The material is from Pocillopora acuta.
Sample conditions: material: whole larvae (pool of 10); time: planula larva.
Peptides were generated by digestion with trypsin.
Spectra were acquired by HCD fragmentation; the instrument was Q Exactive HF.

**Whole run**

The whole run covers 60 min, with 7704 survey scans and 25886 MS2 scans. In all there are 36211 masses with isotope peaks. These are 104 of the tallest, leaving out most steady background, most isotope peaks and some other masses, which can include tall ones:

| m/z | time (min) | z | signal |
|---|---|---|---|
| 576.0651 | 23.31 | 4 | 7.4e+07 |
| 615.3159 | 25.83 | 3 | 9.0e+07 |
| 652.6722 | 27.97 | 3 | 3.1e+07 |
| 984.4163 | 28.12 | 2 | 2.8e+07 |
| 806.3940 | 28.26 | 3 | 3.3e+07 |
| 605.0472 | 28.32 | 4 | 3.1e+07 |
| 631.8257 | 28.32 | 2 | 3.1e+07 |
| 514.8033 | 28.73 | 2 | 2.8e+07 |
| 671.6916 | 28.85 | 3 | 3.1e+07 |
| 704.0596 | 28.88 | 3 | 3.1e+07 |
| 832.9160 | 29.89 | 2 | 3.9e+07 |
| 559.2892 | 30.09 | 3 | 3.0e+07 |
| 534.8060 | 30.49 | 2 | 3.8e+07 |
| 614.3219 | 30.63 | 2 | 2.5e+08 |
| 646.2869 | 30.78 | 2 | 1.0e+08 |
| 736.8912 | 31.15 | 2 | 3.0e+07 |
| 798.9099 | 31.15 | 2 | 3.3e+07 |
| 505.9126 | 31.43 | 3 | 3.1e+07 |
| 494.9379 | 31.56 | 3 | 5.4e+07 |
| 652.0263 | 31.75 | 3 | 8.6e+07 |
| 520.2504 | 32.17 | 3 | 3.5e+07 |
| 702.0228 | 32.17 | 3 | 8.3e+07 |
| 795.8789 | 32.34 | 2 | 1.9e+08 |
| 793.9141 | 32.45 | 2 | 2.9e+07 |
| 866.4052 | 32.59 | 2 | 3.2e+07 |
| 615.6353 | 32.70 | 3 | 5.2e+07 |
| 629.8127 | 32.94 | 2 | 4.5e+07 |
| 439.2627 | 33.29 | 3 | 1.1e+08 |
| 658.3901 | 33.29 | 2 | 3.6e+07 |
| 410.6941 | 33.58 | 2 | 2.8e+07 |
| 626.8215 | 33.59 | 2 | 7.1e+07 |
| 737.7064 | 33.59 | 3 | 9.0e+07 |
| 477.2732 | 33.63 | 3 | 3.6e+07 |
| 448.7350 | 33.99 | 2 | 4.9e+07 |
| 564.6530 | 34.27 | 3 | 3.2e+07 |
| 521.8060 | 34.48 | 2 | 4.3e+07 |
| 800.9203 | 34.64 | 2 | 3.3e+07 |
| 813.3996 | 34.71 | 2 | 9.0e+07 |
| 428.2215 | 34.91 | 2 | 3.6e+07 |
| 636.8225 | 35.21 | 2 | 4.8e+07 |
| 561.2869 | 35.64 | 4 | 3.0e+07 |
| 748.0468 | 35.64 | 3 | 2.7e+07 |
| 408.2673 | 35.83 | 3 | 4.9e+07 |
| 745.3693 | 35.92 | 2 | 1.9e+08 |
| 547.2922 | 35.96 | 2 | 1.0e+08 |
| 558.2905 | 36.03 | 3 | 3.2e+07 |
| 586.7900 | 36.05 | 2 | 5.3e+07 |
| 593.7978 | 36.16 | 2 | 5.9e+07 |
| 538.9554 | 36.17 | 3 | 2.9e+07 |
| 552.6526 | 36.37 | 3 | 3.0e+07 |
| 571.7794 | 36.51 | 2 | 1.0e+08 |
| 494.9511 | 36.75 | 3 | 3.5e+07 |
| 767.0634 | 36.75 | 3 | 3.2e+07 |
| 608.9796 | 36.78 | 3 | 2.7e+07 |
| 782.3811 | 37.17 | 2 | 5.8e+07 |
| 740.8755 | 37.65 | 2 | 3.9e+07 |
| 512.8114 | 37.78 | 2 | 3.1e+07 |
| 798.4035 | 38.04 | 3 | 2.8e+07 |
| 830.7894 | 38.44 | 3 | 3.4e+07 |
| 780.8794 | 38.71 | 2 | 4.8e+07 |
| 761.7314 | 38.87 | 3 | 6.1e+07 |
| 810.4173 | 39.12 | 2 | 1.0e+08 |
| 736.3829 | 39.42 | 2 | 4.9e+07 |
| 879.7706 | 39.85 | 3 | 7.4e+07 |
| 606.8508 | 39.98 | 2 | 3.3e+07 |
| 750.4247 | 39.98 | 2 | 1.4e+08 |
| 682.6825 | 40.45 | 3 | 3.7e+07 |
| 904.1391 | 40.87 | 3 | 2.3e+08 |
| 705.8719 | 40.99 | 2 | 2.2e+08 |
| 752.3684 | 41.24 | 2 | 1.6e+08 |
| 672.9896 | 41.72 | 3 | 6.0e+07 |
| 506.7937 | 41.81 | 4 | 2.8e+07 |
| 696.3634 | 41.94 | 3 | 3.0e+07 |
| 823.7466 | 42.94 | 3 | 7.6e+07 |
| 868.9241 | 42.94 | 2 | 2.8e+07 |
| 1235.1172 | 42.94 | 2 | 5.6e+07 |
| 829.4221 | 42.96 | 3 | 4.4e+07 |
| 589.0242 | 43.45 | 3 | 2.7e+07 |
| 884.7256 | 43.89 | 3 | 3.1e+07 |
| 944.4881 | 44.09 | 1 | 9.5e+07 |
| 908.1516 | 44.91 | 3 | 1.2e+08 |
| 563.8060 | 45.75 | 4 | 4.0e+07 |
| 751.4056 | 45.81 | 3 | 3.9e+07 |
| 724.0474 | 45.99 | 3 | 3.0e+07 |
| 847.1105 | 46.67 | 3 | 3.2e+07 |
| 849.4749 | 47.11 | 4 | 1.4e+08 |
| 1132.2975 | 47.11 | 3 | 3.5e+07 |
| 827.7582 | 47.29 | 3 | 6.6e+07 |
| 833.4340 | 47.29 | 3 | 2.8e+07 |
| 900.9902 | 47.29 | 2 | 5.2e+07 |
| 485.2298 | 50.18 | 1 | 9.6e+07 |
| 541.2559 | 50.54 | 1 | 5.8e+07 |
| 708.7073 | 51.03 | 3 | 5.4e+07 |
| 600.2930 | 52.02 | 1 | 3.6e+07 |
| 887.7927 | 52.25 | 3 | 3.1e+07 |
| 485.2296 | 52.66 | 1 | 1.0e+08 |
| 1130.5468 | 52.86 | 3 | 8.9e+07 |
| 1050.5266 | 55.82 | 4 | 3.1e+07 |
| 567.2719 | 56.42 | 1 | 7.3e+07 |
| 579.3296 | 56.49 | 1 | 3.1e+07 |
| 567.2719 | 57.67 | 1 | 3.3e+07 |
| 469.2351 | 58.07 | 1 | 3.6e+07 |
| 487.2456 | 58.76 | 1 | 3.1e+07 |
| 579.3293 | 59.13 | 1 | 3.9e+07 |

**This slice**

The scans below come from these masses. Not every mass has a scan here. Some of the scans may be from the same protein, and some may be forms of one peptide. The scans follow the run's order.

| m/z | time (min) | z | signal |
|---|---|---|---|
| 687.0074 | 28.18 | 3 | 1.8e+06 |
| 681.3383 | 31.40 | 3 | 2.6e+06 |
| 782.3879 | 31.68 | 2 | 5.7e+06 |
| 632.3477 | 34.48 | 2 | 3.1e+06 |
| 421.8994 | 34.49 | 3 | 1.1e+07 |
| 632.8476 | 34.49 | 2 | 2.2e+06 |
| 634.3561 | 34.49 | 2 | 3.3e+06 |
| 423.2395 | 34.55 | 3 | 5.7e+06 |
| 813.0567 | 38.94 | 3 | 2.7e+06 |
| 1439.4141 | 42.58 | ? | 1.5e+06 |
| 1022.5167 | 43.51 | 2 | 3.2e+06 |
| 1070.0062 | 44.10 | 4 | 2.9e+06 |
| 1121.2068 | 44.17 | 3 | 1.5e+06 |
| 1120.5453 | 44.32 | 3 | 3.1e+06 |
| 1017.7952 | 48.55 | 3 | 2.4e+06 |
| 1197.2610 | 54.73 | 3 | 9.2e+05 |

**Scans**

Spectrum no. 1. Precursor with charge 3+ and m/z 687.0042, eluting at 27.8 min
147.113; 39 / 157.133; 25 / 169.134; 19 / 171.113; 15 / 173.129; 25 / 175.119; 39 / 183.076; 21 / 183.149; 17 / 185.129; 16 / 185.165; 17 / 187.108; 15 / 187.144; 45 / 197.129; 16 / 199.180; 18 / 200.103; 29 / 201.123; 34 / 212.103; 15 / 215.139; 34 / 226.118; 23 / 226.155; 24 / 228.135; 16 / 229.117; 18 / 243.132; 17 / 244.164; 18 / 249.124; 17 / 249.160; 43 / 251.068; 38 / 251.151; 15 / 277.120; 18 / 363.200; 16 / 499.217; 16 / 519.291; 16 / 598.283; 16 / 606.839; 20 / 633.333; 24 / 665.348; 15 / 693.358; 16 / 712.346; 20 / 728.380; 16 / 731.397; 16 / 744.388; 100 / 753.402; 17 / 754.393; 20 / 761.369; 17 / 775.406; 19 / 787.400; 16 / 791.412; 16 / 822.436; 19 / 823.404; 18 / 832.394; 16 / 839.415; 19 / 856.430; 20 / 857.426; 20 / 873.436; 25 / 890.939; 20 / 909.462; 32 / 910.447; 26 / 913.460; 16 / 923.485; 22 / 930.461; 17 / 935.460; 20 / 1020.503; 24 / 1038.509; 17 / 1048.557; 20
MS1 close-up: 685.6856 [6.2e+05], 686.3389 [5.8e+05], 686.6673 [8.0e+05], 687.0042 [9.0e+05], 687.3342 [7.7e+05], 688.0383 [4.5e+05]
Peptide: AQEM[+15.9949]IHALQFEPSNEAVK at M+1
Match confidence: 80%
Labelled peaks:
| m/z | ion |
|---|---|
| 147.113 | y1 |
| 744.388 | y7 |
| 873.436 | y8 |
| 1020.503 | y9 |
| 200.103 | b2 |
| 910.447 | b8 |
| 1038.509 | b9 |
| 856.430 | y15-H2O++ |
| 183.076 | b2-NH3 |
| 499.217 | internal-PSNEA |
| 598.283 | internal-PSNEAV |

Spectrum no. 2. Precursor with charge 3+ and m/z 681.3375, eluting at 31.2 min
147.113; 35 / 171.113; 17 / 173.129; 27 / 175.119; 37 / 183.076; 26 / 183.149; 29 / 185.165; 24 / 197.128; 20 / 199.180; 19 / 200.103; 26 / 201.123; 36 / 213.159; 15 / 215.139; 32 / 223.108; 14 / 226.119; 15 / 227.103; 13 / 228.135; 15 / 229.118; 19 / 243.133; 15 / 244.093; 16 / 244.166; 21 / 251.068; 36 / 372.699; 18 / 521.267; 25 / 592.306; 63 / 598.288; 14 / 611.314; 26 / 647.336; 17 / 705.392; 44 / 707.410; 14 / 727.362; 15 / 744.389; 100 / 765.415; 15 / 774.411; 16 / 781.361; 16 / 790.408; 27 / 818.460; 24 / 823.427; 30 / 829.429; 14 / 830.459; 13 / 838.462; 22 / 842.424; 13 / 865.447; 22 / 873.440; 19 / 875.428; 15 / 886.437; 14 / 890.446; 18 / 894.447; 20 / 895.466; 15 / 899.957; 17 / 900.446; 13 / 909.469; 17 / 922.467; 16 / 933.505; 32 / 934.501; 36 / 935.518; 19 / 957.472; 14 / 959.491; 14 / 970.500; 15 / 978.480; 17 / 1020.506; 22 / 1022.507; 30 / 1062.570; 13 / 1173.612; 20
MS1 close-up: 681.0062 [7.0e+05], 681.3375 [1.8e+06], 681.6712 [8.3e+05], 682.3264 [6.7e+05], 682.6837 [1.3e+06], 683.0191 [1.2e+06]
Peptide: AQEMIHALQFEPSNEAVK
Match confidence: 90%
Labelled peaks:
| m/z | ion |
|---|---|
| 147.113 | y1 |
| 647.336 | y6 |
| 744.389 | y7 |
| 372.699 | y7++ |
| 873.440 | y8 |
| 1020.506 | y9 |
| 200.103 | b2 |
| 781.361 | b7 |
| 894.447 | b8 |
| 1022.507 | b9 |
| 727.362 | y7-NH3 |
| 183.076 | b2-NH3 |
| 598.288 | internal-PSNEAV |

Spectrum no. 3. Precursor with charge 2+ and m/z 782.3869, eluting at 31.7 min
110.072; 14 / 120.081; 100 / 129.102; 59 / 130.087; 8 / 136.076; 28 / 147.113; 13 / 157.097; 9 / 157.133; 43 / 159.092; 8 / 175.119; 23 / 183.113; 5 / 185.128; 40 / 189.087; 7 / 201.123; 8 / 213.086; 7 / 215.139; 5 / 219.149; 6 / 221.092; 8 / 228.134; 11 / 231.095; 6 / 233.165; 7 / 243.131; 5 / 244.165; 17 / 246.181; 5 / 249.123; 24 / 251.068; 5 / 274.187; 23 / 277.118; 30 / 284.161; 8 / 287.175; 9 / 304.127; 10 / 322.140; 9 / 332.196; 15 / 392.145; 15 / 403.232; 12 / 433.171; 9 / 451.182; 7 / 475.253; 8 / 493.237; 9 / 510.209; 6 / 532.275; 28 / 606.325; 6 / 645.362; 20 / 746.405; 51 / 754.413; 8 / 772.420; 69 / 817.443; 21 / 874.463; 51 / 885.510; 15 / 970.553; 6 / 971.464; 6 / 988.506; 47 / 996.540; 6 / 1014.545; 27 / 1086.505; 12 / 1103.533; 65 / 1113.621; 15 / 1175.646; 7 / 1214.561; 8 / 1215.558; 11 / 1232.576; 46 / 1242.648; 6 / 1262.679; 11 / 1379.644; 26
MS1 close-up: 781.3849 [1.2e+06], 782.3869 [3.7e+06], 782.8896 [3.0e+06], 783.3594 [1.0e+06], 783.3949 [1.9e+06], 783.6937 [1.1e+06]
Peptide: ALFEDNGATIEEVR
Match confidence: 99%
Labelled peaks:
| m/z | ion |
|---|---|
| 175.119 | y1 |
| 274.187 | y2 |
| 403.232 | y3 |
| 532.275 | y4 |
| 645.362 | y5 |
| 746.405 | y6 |
| 817.443 | y7 |
| 874.463 | y8 |
| 988.506 | y9 |
| 1103.533 | y10 |
| 1232.576 | y11 |
| 1379.644 | y12 |
| 185.128 | b2 |
| 332.196 | b3 |
| 1086.505 | y10-NH3 |
| 1214.561 | y11-H2O |
| 1215.558 | y11-NH3 |
| 157.133 | a2 |
| 215.139 | internal-TI |
| 249.123 | internal-FE-CO |
| 277.118 | internal-FE |
| 392.145 | internal-FED |
| 120.081 | imm(F) |

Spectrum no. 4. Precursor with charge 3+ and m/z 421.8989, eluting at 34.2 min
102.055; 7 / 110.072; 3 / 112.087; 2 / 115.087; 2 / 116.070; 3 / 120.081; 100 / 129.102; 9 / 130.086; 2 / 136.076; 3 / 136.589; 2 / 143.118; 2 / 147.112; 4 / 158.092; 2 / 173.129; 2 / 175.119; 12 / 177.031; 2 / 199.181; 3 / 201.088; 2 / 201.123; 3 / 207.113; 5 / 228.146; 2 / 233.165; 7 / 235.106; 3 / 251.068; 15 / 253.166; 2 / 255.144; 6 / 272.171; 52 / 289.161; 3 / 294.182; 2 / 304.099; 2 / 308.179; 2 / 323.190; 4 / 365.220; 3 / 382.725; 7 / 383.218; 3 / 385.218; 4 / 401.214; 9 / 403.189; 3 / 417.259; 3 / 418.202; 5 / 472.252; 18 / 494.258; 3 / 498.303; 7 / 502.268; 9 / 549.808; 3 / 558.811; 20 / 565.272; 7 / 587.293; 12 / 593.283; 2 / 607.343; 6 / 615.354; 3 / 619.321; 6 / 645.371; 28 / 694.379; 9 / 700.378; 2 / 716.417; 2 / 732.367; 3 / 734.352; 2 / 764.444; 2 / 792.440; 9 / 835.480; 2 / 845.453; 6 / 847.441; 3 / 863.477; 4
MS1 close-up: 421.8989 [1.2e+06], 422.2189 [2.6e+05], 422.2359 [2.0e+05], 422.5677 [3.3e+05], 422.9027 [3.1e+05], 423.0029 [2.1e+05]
Peptide: FLRLDFAEPR
Match confidence: 99%
Labelled peaks:
| m/z | ion |
|---|---|
| 175.119 | y1 |
| 272.171 | y2 |
| 136.589 | y2++ |
| 401.214 | y3 |
| 472.252 | y4 |
| 619.321 | y5 |
| 734.352 | y6 |
| 502.268 | y8++ |
| 558.811 | y9++ |
| 417.259 | b3 |
| 645.371 | b5 |
| 323.190 | b5++ |
| 792.440 | b6 |
| 863.477 | b7 |
| 158.092 | y1-NH3 |
| 255.144 | y2-NH3 |
| 549.808 | y9-H2O++ |
| 233.165 | a2 |
| 764.444 | a6 |
| 835.480 | a7 |
| 201.088 | internal-AE |
| 385.218 | internal-RLD |
| 498.303 | internal-LRLD |
| 102.055 | imm(E) |
| 112.087 | imm(R-NH3) |
| 120.081 | imm(F) |

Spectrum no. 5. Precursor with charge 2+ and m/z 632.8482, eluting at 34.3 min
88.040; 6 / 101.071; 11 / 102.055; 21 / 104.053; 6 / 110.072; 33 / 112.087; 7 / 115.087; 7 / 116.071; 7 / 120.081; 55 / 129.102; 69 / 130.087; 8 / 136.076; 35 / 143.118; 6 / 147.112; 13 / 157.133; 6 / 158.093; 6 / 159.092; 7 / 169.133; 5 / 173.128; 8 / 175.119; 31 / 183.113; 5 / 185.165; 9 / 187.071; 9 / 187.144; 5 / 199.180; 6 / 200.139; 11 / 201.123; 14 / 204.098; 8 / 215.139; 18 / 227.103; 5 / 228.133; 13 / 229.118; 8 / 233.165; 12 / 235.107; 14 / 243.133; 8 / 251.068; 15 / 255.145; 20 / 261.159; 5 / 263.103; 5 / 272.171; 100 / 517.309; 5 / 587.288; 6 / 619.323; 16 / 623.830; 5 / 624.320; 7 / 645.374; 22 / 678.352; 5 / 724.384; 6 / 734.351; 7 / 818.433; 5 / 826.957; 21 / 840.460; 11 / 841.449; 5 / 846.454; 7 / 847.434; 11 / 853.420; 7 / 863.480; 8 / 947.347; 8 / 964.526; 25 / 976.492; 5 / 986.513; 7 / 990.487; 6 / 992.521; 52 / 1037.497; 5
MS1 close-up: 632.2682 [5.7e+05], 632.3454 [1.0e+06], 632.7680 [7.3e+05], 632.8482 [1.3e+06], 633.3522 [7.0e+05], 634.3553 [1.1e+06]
Peptide: FLRLDFAEPR at M+1
Match confidence: 99%
Labelled peaks:
| m/z | ion |
|---|---|
| 175.119 | y1 |
| 272.171 | y2 |
| 619.323 | y5 |
| 734.351 | y6 |
| 847.434 | y7 |
| 261.159 | b2 |
| 645.374 | b5 |
| 863.480 | b7 |
| 992.521 | b8 |
| 158.093 | y1-NH3 |
| 255.145 | y2-NH3 |
| 986.513 | y8-NH3 |
| 846.454 | b7-NH3 |
| 233.165 | a2 |
| 964.526 | a8 |
| 623.830 | prec-NH3++ |
| 201.123 | internal-LD-CO |
| 227.103 | internal-EP |
| 229.118 | internal-LD |
| 235.107 | internal-DF-CO |
| 263.103 | internal-DF |
| 88.040 | imm(D) |
| 102.055 | imm(E) |
| 112.087 | imm(R-NH3) |
| 120.081 | imm(F) |

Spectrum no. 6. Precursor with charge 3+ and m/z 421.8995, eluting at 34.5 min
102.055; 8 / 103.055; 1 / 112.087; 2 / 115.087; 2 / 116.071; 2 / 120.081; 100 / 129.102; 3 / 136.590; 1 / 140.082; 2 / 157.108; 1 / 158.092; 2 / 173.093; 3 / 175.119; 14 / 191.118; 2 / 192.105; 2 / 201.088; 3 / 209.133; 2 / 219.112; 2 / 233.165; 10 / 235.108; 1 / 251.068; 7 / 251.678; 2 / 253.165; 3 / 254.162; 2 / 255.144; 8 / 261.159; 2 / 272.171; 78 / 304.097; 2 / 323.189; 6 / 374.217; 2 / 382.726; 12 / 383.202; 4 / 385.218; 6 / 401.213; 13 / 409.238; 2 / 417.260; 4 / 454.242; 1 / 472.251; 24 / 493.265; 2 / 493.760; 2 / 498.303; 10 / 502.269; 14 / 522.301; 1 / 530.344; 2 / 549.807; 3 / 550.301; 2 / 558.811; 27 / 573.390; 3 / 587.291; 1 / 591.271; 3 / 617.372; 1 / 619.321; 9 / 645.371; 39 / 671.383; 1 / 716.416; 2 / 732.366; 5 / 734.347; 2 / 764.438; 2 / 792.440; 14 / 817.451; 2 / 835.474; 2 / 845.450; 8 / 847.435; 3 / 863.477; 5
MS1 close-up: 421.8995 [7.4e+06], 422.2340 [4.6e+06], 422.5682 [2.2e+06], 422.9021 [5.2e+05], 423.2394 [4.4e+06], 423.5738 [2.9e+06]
Same precursor as scan 4 and at about the same time. Shared peaks include scan 4's y2, y2++, y3, y4, y5, y6, y8++ and y9++.
Peptide: FLRLDFAEPR
Match confidence: 99%
Labelled peaks:
| m/z | ion |
|---|---|
| 175.119 | y1 |
| 272.171 | y2 |
| 136.590 | y2++ |
| 401.213 | y3 |
| 472.251 | y4 |
| 619.321 | y5 |
| 734.347 | y6 |
| 847.435 | y7 |
| 502.269 | y8++ |
| 558.811 | y9++ |
| 261.159 | b2 |
| 417.260 | b3 |
| 209.133 | b3++ |
| 530.344 | b4 |
| 645.371 | b5 |
| 323.189 | b5++ |
| 792.440 | b6 |
| 863.477 | b7 |
| 157.108 | y1-H2O |
| 158.092 | y1-NH3 |
| 254.162 | y2-H2O |
| 255.144 | y2-NH3 |
| 383.202 | y3-H2O |
| 192.105 | y3-H2O++ |
| 454.242 | y4-H2O |
| 493.265 | y8-H2O++ |
| 493.760 | y8-NH3++ |
| 549.807 | y9-H2O++ |
| 550.301 | y9-NH3++ |
| 233.165 | a2 |
| 617.372 | a5 |
| 173.093 | internal-AE-CO |
| 191.118 | internal-FA-CO |
| 201.088 | internal-AE |
| 219.112 | internal-FA |
| 385.218 | internal-RLD |
| 498.303 | internal-LRLD |
| 102.055 | imm(E) |
| 112.087 | imm(R-NH3) |
| 120.081 | imm(F) |

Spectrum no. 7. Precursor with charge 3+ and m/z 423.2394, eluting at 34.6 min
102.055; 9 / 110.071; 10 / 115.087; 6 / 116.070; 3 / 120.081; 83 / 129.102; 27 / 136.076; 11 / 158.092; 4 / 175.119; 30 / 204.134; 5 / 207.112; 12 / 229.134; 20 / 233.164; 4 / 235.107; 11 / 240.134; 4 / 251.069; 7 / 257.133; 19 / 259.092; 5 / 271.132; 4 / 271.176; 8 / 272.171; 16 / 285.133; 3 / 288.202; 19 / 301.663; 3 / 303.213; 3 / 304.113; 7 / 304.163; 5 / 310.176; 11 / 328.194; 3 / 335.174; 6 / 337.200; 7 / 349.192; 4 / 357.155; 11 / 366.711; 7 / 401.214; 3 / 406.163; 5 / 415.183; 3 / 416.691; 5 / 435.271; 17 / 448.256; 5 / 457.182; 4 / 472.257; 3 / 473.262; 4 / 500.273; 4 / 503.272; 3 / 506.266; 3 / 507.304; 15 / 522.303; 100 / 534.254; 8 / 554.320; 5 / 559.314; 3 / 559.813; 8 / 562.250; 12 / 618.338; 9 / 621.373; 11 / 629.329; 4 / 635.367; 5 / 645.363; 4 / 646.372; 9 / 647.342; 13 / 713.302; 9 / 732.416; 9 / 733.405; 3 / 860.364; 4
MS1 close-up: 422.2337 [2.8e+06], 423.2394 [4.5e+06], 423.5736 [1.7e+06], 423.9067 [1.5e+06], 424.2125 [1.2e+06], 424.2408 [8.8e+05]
Peptide: IKEEFVSFLR
Match confidence: 98%
Labelled peaks:
| m/z | ion |
|---|---|
| 175.119 | y1 |
| 288.202 | y2 |
| 435.271 | y3 |
| 522.303 | y4 |
| 621.373 | y5 |
| 500.273 | b4 |
| 647.342 | b5 |
| 158.092 | y1-NH3 |
| 271.176 | y2-NH3 |
| 629.329 | b5-H2O |
| 207.112 | internal-SF-CO |
| 235.107 | internal-SF |
| 259.092 | internal-EE |
| 406.163 | internal-EEF |
| 534.254 | internal-KEEF |
| 102.055 | imm(E) |
| 120.081 | imm(F) |

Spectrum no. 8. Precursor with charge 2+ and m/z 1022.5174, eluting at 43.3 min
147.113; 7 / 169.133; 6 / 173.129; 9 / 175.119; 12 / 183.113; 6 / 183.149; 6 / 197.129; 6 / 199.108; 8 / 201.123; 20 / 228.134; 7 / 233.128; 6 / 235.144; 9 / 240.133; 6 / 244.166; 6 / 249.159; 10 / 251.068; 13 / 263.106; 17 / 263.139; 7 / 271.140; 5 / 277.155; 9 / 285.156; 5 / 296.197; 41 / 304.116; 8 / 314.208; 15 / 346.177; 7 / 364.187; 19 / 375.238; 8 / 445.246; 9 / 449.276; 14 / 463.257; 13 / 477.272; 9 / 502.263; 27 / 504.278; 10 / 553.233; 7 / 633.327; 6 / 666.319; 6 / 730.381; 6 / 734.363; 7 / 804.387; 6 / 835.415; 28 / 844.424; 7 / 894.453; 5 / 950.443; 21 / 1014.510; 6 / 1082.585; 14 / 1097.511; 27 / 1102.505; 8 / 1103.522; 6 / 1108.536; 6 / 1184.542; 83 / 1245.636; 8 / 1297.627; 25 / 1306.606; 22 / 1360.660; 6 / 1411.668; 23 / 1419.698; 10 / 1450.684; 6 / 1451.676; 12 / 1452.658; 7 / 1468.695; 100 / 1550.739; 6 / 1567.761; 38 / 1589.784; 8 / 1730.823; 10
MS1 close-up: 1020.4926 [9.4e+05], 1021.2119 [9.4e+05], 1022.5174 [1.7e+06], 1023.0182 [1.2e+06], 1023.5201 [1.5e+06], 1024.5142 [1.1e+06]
Peptide: ISLYVGNLSFDTTEESLR
Match confidence: 99%
Labelled peaks:
| m/z | ion |
|---|---|
| 175.119 | y1 |
| 375.238 | y3 |
| 504.278 | y4 |
| 734.363 | y6 |
| 835.415 | y7 |
| 950.443 | y8 |
| 1097.511 | y9 |
| 1184.542 | y10 |
| 1297.627 | y11 |
| 1411.668 | y12 |
| 1468.695 | y13 |
| 1567.761 | y14 |
| 1730.823 | y15 |
| 201.123 | b2 |
| 314.208 | b3 |
| 477.272 | b4 |
| 1450.684 | y13-H2O |
| 1451.676 | y13-NH3 |
| 1550.739 | y14-NH3 |
| 183.113 | b2-H2O |
| 296.197 | b3-H2O |
| 730.381 | b7-NH3 |
| 173.129 | a2 |
| 449.276 | a4 |
| 228.134 | internal-NL |
| 235.144 | internal-YV-CO |
| 249.159 | internal-LY-CO |
| 263.139 | internal-YV |
| 271.140 | internal-VGN |
| 277.155 | internal-LY |
| 285.156 | internal-GNL |
| 346.177 | internal-SLY-H2O |
| 364.187 | internal-SLY |
| 463.257 | internal-SLYV |

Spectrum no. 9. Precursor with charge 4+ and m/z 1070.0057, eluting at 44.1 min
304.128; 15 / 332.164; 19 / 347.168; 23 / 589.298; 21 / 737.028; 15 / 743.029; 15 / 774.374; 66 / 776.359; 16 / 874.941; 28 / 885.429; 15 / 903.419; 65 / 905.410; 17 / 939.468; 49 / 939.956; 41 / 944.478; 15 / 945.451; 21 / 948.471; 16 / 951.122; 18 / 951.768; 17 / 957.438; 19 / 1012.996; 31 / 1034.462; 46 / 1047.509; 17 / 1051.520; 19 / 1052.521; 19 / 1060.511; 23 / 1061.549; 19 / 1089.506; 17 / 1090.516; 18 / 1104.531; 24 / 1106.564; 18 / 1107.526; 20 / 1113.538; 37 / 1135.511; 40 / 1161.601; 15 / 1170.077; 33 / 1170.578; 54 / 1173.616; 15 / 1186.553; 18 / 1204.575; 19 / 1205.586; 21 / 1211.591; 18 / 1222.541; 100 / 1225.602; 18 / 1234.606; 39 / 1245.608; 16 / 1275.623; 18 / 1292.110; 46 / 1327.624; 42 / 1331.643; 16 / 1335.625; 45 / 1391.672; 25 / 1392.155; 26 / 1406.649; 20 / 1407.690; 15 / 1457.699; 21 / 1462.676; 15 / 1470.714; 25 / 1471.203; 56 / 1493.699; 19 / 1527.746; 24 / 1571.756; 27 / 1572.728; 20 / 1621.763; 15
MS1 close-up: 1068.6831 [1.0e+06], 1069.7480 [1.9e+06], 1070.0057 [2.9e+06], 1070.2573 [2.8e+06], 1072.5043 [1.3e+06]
Peptide: VITDRDTGNPRGFGYVEFNSIEDAQSAISTMEGQELDGR at M+2
Match confidence: 80%
Also possible: VITDRDTGNPRGFGYVEFNSIEDAQ[+0.9840]SAISTMEGQELDGR at M+1, probability 10%
The extra dalton could be deamidation or an isotope peak.
Labelled peaks for the first candidate:
| m/z | ion |
|---|---|
| 347.168 | y3 |
| 589.298 | y5 |
| 774.374 | y7 |
| 903.419 | y8 |
| 1034.462 | y9 |
| 1135.511 | y10 |
| 1222.541 | y11 |
| 1335.625 | y12 |
| 1406.649 | y13 |
| 1493.699 | y14 |
| 1621.763 | y15 |
| 874.941 | b16++ |
| 939.468 | b17++ |
| 1012.996 | b18++ |
| 1113.538 | b20++ |
| 1170.077 | b21++ |
| 1234.606 | b22++ |
| 1292.110 | b23++ |
| 1327.624 | b24++ |
| 885.429 | b24+++ |
| 1391.672 | b25++ |
| 1470.714 | b27++ |
| 1047.509 | b29+++ |
| 1051.520 | b10-H2O |
| 1052.521 | b10-NH3 |
| 1104.531 | b20-H2O++ |
| 1225.602 | b22-H2O++ |
| 1170.578 | b21++ iso1 |

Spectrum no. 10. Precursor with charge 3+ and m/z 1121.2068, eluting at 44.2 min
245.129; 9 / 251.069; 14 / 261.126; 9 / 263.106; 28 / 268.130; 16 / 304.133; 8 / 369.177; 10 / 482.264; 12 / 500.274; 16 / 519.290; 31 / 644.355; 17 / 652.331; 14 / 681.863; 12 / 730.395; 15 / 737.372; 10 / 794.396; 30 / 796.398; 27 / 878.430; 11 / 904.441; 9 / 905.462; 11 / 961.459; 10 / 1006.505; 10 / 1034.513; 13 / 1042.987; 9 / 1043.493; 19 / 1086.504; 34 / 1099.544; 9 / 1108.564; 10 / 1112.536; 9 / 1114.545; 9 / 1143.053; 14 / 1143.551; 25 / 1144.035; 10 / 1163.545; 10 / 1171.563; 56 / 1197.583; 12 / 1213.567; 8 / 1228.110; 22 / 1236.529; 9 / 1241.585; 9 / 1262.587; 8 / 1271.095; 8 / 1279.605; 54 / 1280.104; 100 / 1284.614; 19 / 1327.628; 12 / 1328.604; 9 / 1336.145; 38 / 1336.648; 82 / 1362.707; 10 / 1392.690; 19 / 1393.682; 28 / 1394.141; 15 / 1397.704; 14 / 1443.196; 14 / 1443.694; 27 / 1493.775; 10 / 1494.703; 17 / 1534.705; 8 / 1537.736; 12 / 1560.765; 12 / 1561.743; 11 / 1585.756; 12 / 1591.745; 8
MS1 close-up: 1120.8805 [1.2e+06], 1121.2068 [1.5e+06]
Peptide: STPSTTLICLGLSYNTDNDSLRGAFPDSVSAR at M+3
Match confidence: 90%
Labelled peaks:
| m/z | ion |
|---|---|
| 519.290 | y5 |
| 878.430 | y8 |
| 1006.505 | y10 |
| 1362.707 | y13 |
| 681.863 | y13++ |
| 796.398 | y15++ |
| 961.459 | y18++ |
| 1042.987 | y19++ |
| 1086.504 | y20++ |
| 1143.053 | y21++ |
| 1171.563 | y22++ |
| 1228.110 | y23++ |
| 1279.605 | y24++ |
| 1336.145 | y25++ |
| 1392.690 | y26++ |
| 1443.196 | y27++ |
| 1585.756 | y30++ |
| 904.441 | b9 |
| 1271.095 | y24-NH3++ |
| 1327.628 | y25-NH3++ |
| 268.130 | b3-H2O |
| 1114.545 | prec-NH3+++ |
| 500.274 | internal-PSTTL |
| 1043.493 | y19++ iso1 |
| 1143.551 | y21++ iso1 |
| 1280.104 | y24++ iso1 |
| 1336.648 | y25++ iso1 |
| 1443.694 | y27++ iso1 |

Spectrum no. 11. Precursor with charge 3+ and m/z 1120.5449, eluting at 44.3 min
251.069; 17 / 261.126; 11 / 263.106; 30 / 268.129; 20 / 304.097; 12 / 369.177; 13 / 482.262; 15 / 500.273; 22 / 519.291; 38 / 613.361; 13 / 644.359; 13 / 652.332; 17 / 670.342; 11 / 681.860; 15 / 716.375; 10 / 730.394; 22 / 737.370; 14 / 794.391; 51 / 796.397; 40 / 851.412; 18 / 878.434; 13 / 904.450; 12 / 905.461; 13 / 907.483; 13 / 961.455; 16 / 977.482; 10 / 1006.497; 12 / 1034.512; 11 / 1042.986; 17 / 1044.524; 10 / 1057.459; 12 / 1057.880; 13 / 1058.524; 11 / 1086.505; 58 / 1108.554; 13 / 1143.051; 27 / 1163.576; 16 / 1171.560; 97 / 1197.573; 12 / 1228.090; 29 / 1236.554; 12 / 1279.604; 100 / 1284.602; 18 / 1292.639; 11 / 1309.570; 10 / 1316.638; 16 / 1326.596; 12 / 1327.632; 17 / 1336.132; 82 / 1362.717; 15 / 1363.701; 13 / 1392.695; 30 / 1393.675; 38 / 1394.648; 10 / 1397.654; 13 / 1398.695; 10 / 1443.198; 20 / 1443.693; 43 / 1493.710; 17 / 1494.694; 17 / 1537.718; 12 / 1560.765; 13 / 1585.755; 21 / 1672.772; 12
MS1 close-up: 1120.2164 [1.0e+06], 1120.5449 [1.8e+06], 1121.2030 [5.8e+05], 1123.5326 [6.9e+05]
Peptide: STPSTTLICLGLSYNTDNDSLRGAFPDSVSAR at M+1
Match confidence: 90%
Labelled peaks:
| m/z | ion |
|---|---|
| 519.291 | y5 |
| 878.434 | y8 |
| 1006.497 | y10 |
| 1362.717 | y13 |
| 681.860 | y13++ |
| 796.397 | y15++ |
| 961.455 | y18++ |
| 1042.986 | y19++ |
| 1086.505 | y20++ |
| 1143.051 | y21++ |
| 1171.560 | y22++ |
| 1228.090 | y23++ |
| 1279.604 | y24++ |
| 1336.132 | y25++ |
| 1392.695 | y26++ |
| 1443.198 | y27++ |
| 1493.710 | y28++ |
| 1585.755 | y30++ |
| 904.450 | b9 |
| 1327.632 | y25-NH3++ |
| 268.129 | b3-H2O |
| 670.342 | b7-H2O |
| 500.273 | internal-PSTTL |
| 613.361 | internal-PSTTLI |
| 905.461 | b9 iso1 |
| 1443.693 | y27++ iso1 |

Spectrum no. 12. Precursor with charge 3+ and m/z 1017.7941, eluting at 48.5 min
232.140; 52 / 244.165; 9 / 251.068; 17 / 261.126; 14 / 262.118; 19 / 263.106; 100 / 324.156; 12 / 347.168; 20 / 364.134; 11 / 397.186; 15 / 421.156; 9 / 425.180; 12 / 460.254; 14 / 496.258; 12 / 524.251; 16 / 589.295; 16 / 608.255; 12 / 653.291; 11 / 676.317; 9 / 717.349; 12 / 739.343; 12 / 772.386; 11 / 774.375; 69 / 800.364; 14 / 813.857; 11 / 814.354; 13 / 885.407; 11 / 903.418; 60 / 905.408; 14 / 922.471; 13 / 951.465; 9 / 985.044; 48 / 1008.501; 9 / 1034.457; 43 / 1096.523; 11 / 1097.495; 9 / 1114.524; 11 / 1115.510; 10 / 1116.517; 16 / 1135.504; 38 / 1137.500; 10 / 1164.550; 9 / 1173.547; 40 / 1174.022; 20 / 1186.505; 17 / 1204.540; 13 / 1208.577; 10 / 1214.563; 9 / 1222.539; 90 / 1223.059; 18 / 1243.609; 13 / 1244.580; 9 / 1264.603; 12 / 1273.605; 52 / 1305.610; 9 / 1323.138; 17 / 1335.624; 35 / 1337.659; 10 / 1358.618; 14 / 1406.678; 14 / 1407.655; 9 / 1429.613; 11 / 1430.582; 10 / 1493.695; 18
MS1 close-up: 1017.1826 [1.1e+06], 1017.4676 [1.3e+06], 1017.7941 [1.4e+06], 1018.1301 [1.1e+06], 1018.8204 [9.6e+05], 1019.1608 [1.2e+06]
Peptide: GFGYVEFNSIEDAQSAISTMEGQELDGR at M+1
Match confidence: 95%
Labelled peaks:
| m/z | ion |
|---|---|
| 232.140 | y2 |
| 347.168 | y3 |
| 460.254 | y4 |
| 589.295 | y5 |
| 717.349 | y6 |
| 774.375 | y7 |
| 903.418 | y8 |
| 1034.457 | y9 |
| 1135.504 | y10 |
| 1222.539 | y11 |
| 1335.624 | y12 |
| 1406.678 | y13 |
| 1493.695 | y14 |
| 262.118 | b3 |
| 425.180 | b4 |
| 524.251 | b5 |
| 653.291 | b6 |
| 800.364 | b7 |
| 1114.524 | b10 |
| 1429.613 | b13 |
| 885.407 | y8-H2O |
| 1204.540 | y11-H2O |
| 1096.523 | b10-H2O |
| 1097.495 | b10-NH3 |
| 397.186 | a4 |
| 496.258 | a5 |

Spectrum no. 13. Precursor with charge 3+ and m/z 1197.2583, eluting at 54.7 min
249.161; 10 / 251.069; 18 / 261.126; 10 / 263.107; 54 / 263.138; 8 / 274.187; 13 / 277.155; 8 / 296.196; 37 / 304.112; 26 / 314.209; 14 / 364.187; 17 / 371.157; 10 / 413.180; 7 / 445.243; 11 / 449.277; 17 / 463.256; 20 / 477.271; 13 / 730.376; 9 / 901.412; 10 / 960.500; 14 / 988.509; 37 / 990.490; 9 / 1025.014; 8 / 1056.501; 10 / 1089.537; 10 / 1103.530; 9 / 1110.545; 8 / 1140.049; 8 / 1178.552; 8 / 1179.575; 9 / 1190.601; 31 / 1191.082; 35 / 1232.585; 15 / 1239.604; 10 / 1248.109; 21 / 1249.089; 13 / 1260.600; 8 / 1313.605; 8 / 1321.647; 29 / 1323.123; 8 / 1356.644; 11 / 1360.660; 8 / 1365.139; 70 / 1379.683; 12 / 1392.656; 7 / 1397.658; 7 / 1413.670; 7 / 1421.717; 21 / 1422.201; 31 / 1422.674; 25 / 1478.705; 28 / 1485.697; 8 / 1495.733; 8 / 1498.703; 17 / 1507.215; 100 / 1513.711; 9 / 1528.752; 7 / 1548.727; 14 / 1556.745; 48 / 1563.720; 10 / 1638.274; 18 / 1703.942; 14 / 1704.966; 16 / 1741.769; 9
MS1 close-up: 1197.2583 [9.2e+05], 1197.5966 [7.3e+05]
Peptide: ISLYVGNLSFDTTEESLRALFEDNGATIEEVR at M+1
Match confidence: 99%
Labelled peaks:
| m/z | ion |
|---|---|
| 274.187 | y2 |
| 988.509 | y9 |
| 1103.530 | y10 |
| 1232.585 | y11 |
| 960.500 | y17++ |
| 1025.014 | y18++ |
| 1089.537 | y19++ |
| 1140.049 | y20++ |
| 1190.601 | y21++ |
| 1248.109 | y22++ |
| 1321.647 | y23++ |
| 1365.139 | y24++ |
| 1421.717 | y25++ |
| 1478.705 | y26++ |
| 1507.215 | y27++ |
| 1556.745 | y28++ |
| 1638.274 | y29++ |
| 314.209 | b3 |
| 477.271 | b4 |
| 1422.201 | b26++ |
| 1239.604 | y22-NH3++ |
| 1356.644 | y24-NH3++ |
| 1498.703 | y27-NH3++ |
| 296.196 | b3-H2O |
| 730.376 | b7-NH3 |
| 1413.670 | b26-NH3++ |
| 449.277 | a4 |
| 249.161 | internal-LY-CO |
| 263.138 | internal-YV |
| 277.155 | internal-LY |
| 364.187 | internal-SLY |
| 463.256 | internal-SLYV |

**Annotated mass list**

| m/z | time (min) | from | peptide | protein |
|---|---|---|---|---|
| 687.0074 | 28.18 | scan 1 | AQEM[+15.9949]IHALQFEPSNEAVK at M+1 (uncertain) | Uncharacterized protein (A0AAU9WPE0), if the peptide is right |
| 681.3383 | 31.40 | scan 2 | AQEMIHALQFEPSNEAVK | Uncharacterized protein (A0AAU9WPE0) |
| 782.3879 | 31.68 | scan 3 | ALFEDNGATIEEVR | Serine/arginine-rich splicing factor 2 (A0AAU9VS44) |
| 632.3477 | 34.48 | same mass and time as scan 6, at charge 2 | FLRLDFAEPR | Serine/arginine-rich splicing factor 2 (A0AAU9VS44) |
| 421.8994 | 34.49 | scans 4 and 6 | FLRLDFAEPR | Serine/arginine-rich splicing factor 2 (A0AAU9VS44) |
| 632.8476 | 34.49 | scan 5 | FLRLDFAEPR at M+1 | Serine/arginine-rich splicing factor 2 (A0AAU9VS44) |
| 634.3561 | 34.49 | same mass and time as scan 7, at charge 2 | IKEEFVSFLR | a variant or close relative of Uncharacterized protein (A0AAU9WPE0) |
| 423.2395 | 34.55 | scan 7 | IKEEFVSFLR | a variant or close relative of Uncharacterized protein (A0AAU9WPE0) |
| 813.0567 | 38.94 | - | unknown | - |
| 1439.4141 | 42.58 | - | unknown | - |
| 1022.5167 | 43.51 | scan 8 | ISLYVGNLSFDTTEESLR | Serine/arginine-rich splicing factor 2 (A0AAU9VS44) |
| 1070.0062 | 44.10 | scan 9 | VITDRDTGNPRGFGYVEFNSIEDAQSAISTMEGQELDGR at M+2 (uncertain) | Serine/arginine-rich splicing factor 2 (A0AAU9VS44) |
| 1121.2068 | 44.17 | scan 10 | STPSTTLICLGLSYNTDNDSLRGAFPDSVSAR at M+3 | Serine/arginine-rich splicing factor 2 (A0AAU9VS44) |
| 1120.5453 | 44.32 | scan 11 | STPSTTLICLGLSYNTDNDSLRGAFPDSVSAR at M+1 | Serine/arginine-rich splicing factor 2 (A0AAU9VS44) |
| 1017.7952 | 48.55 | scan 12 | GFGYVEFNSIEDAQSAISTMEGQELDGR at M+1 | Serine/arginine-rich splicing factor 2 (A0AAU9VS44) |
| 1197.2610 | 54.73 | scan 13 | ISLYVGNLSFDTTEESLRALFEDNGATIEEVR at M+1 | Serine/arginine-rich splicing factor 2 (A0AAU9VS44) |

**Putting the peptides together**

- Scans 2 and 7: 2 peptides of Uncharacterized protein (PMEA_00009144, A0AAU9WPE0, Pocillopora meandrina) or of its close relatives. Scan 1 may belong here too.
- Scans 3, 4, 5, 6, 8, 9, 10, 11, 12 and 13: 7 peptides of Serine/arginine-rich splicing factor 2 (PMEA_00016962, A0AAU9VS44, Pocillopora meandrina). These scans cover residues 562-593 and 663-743 of its 803 residues.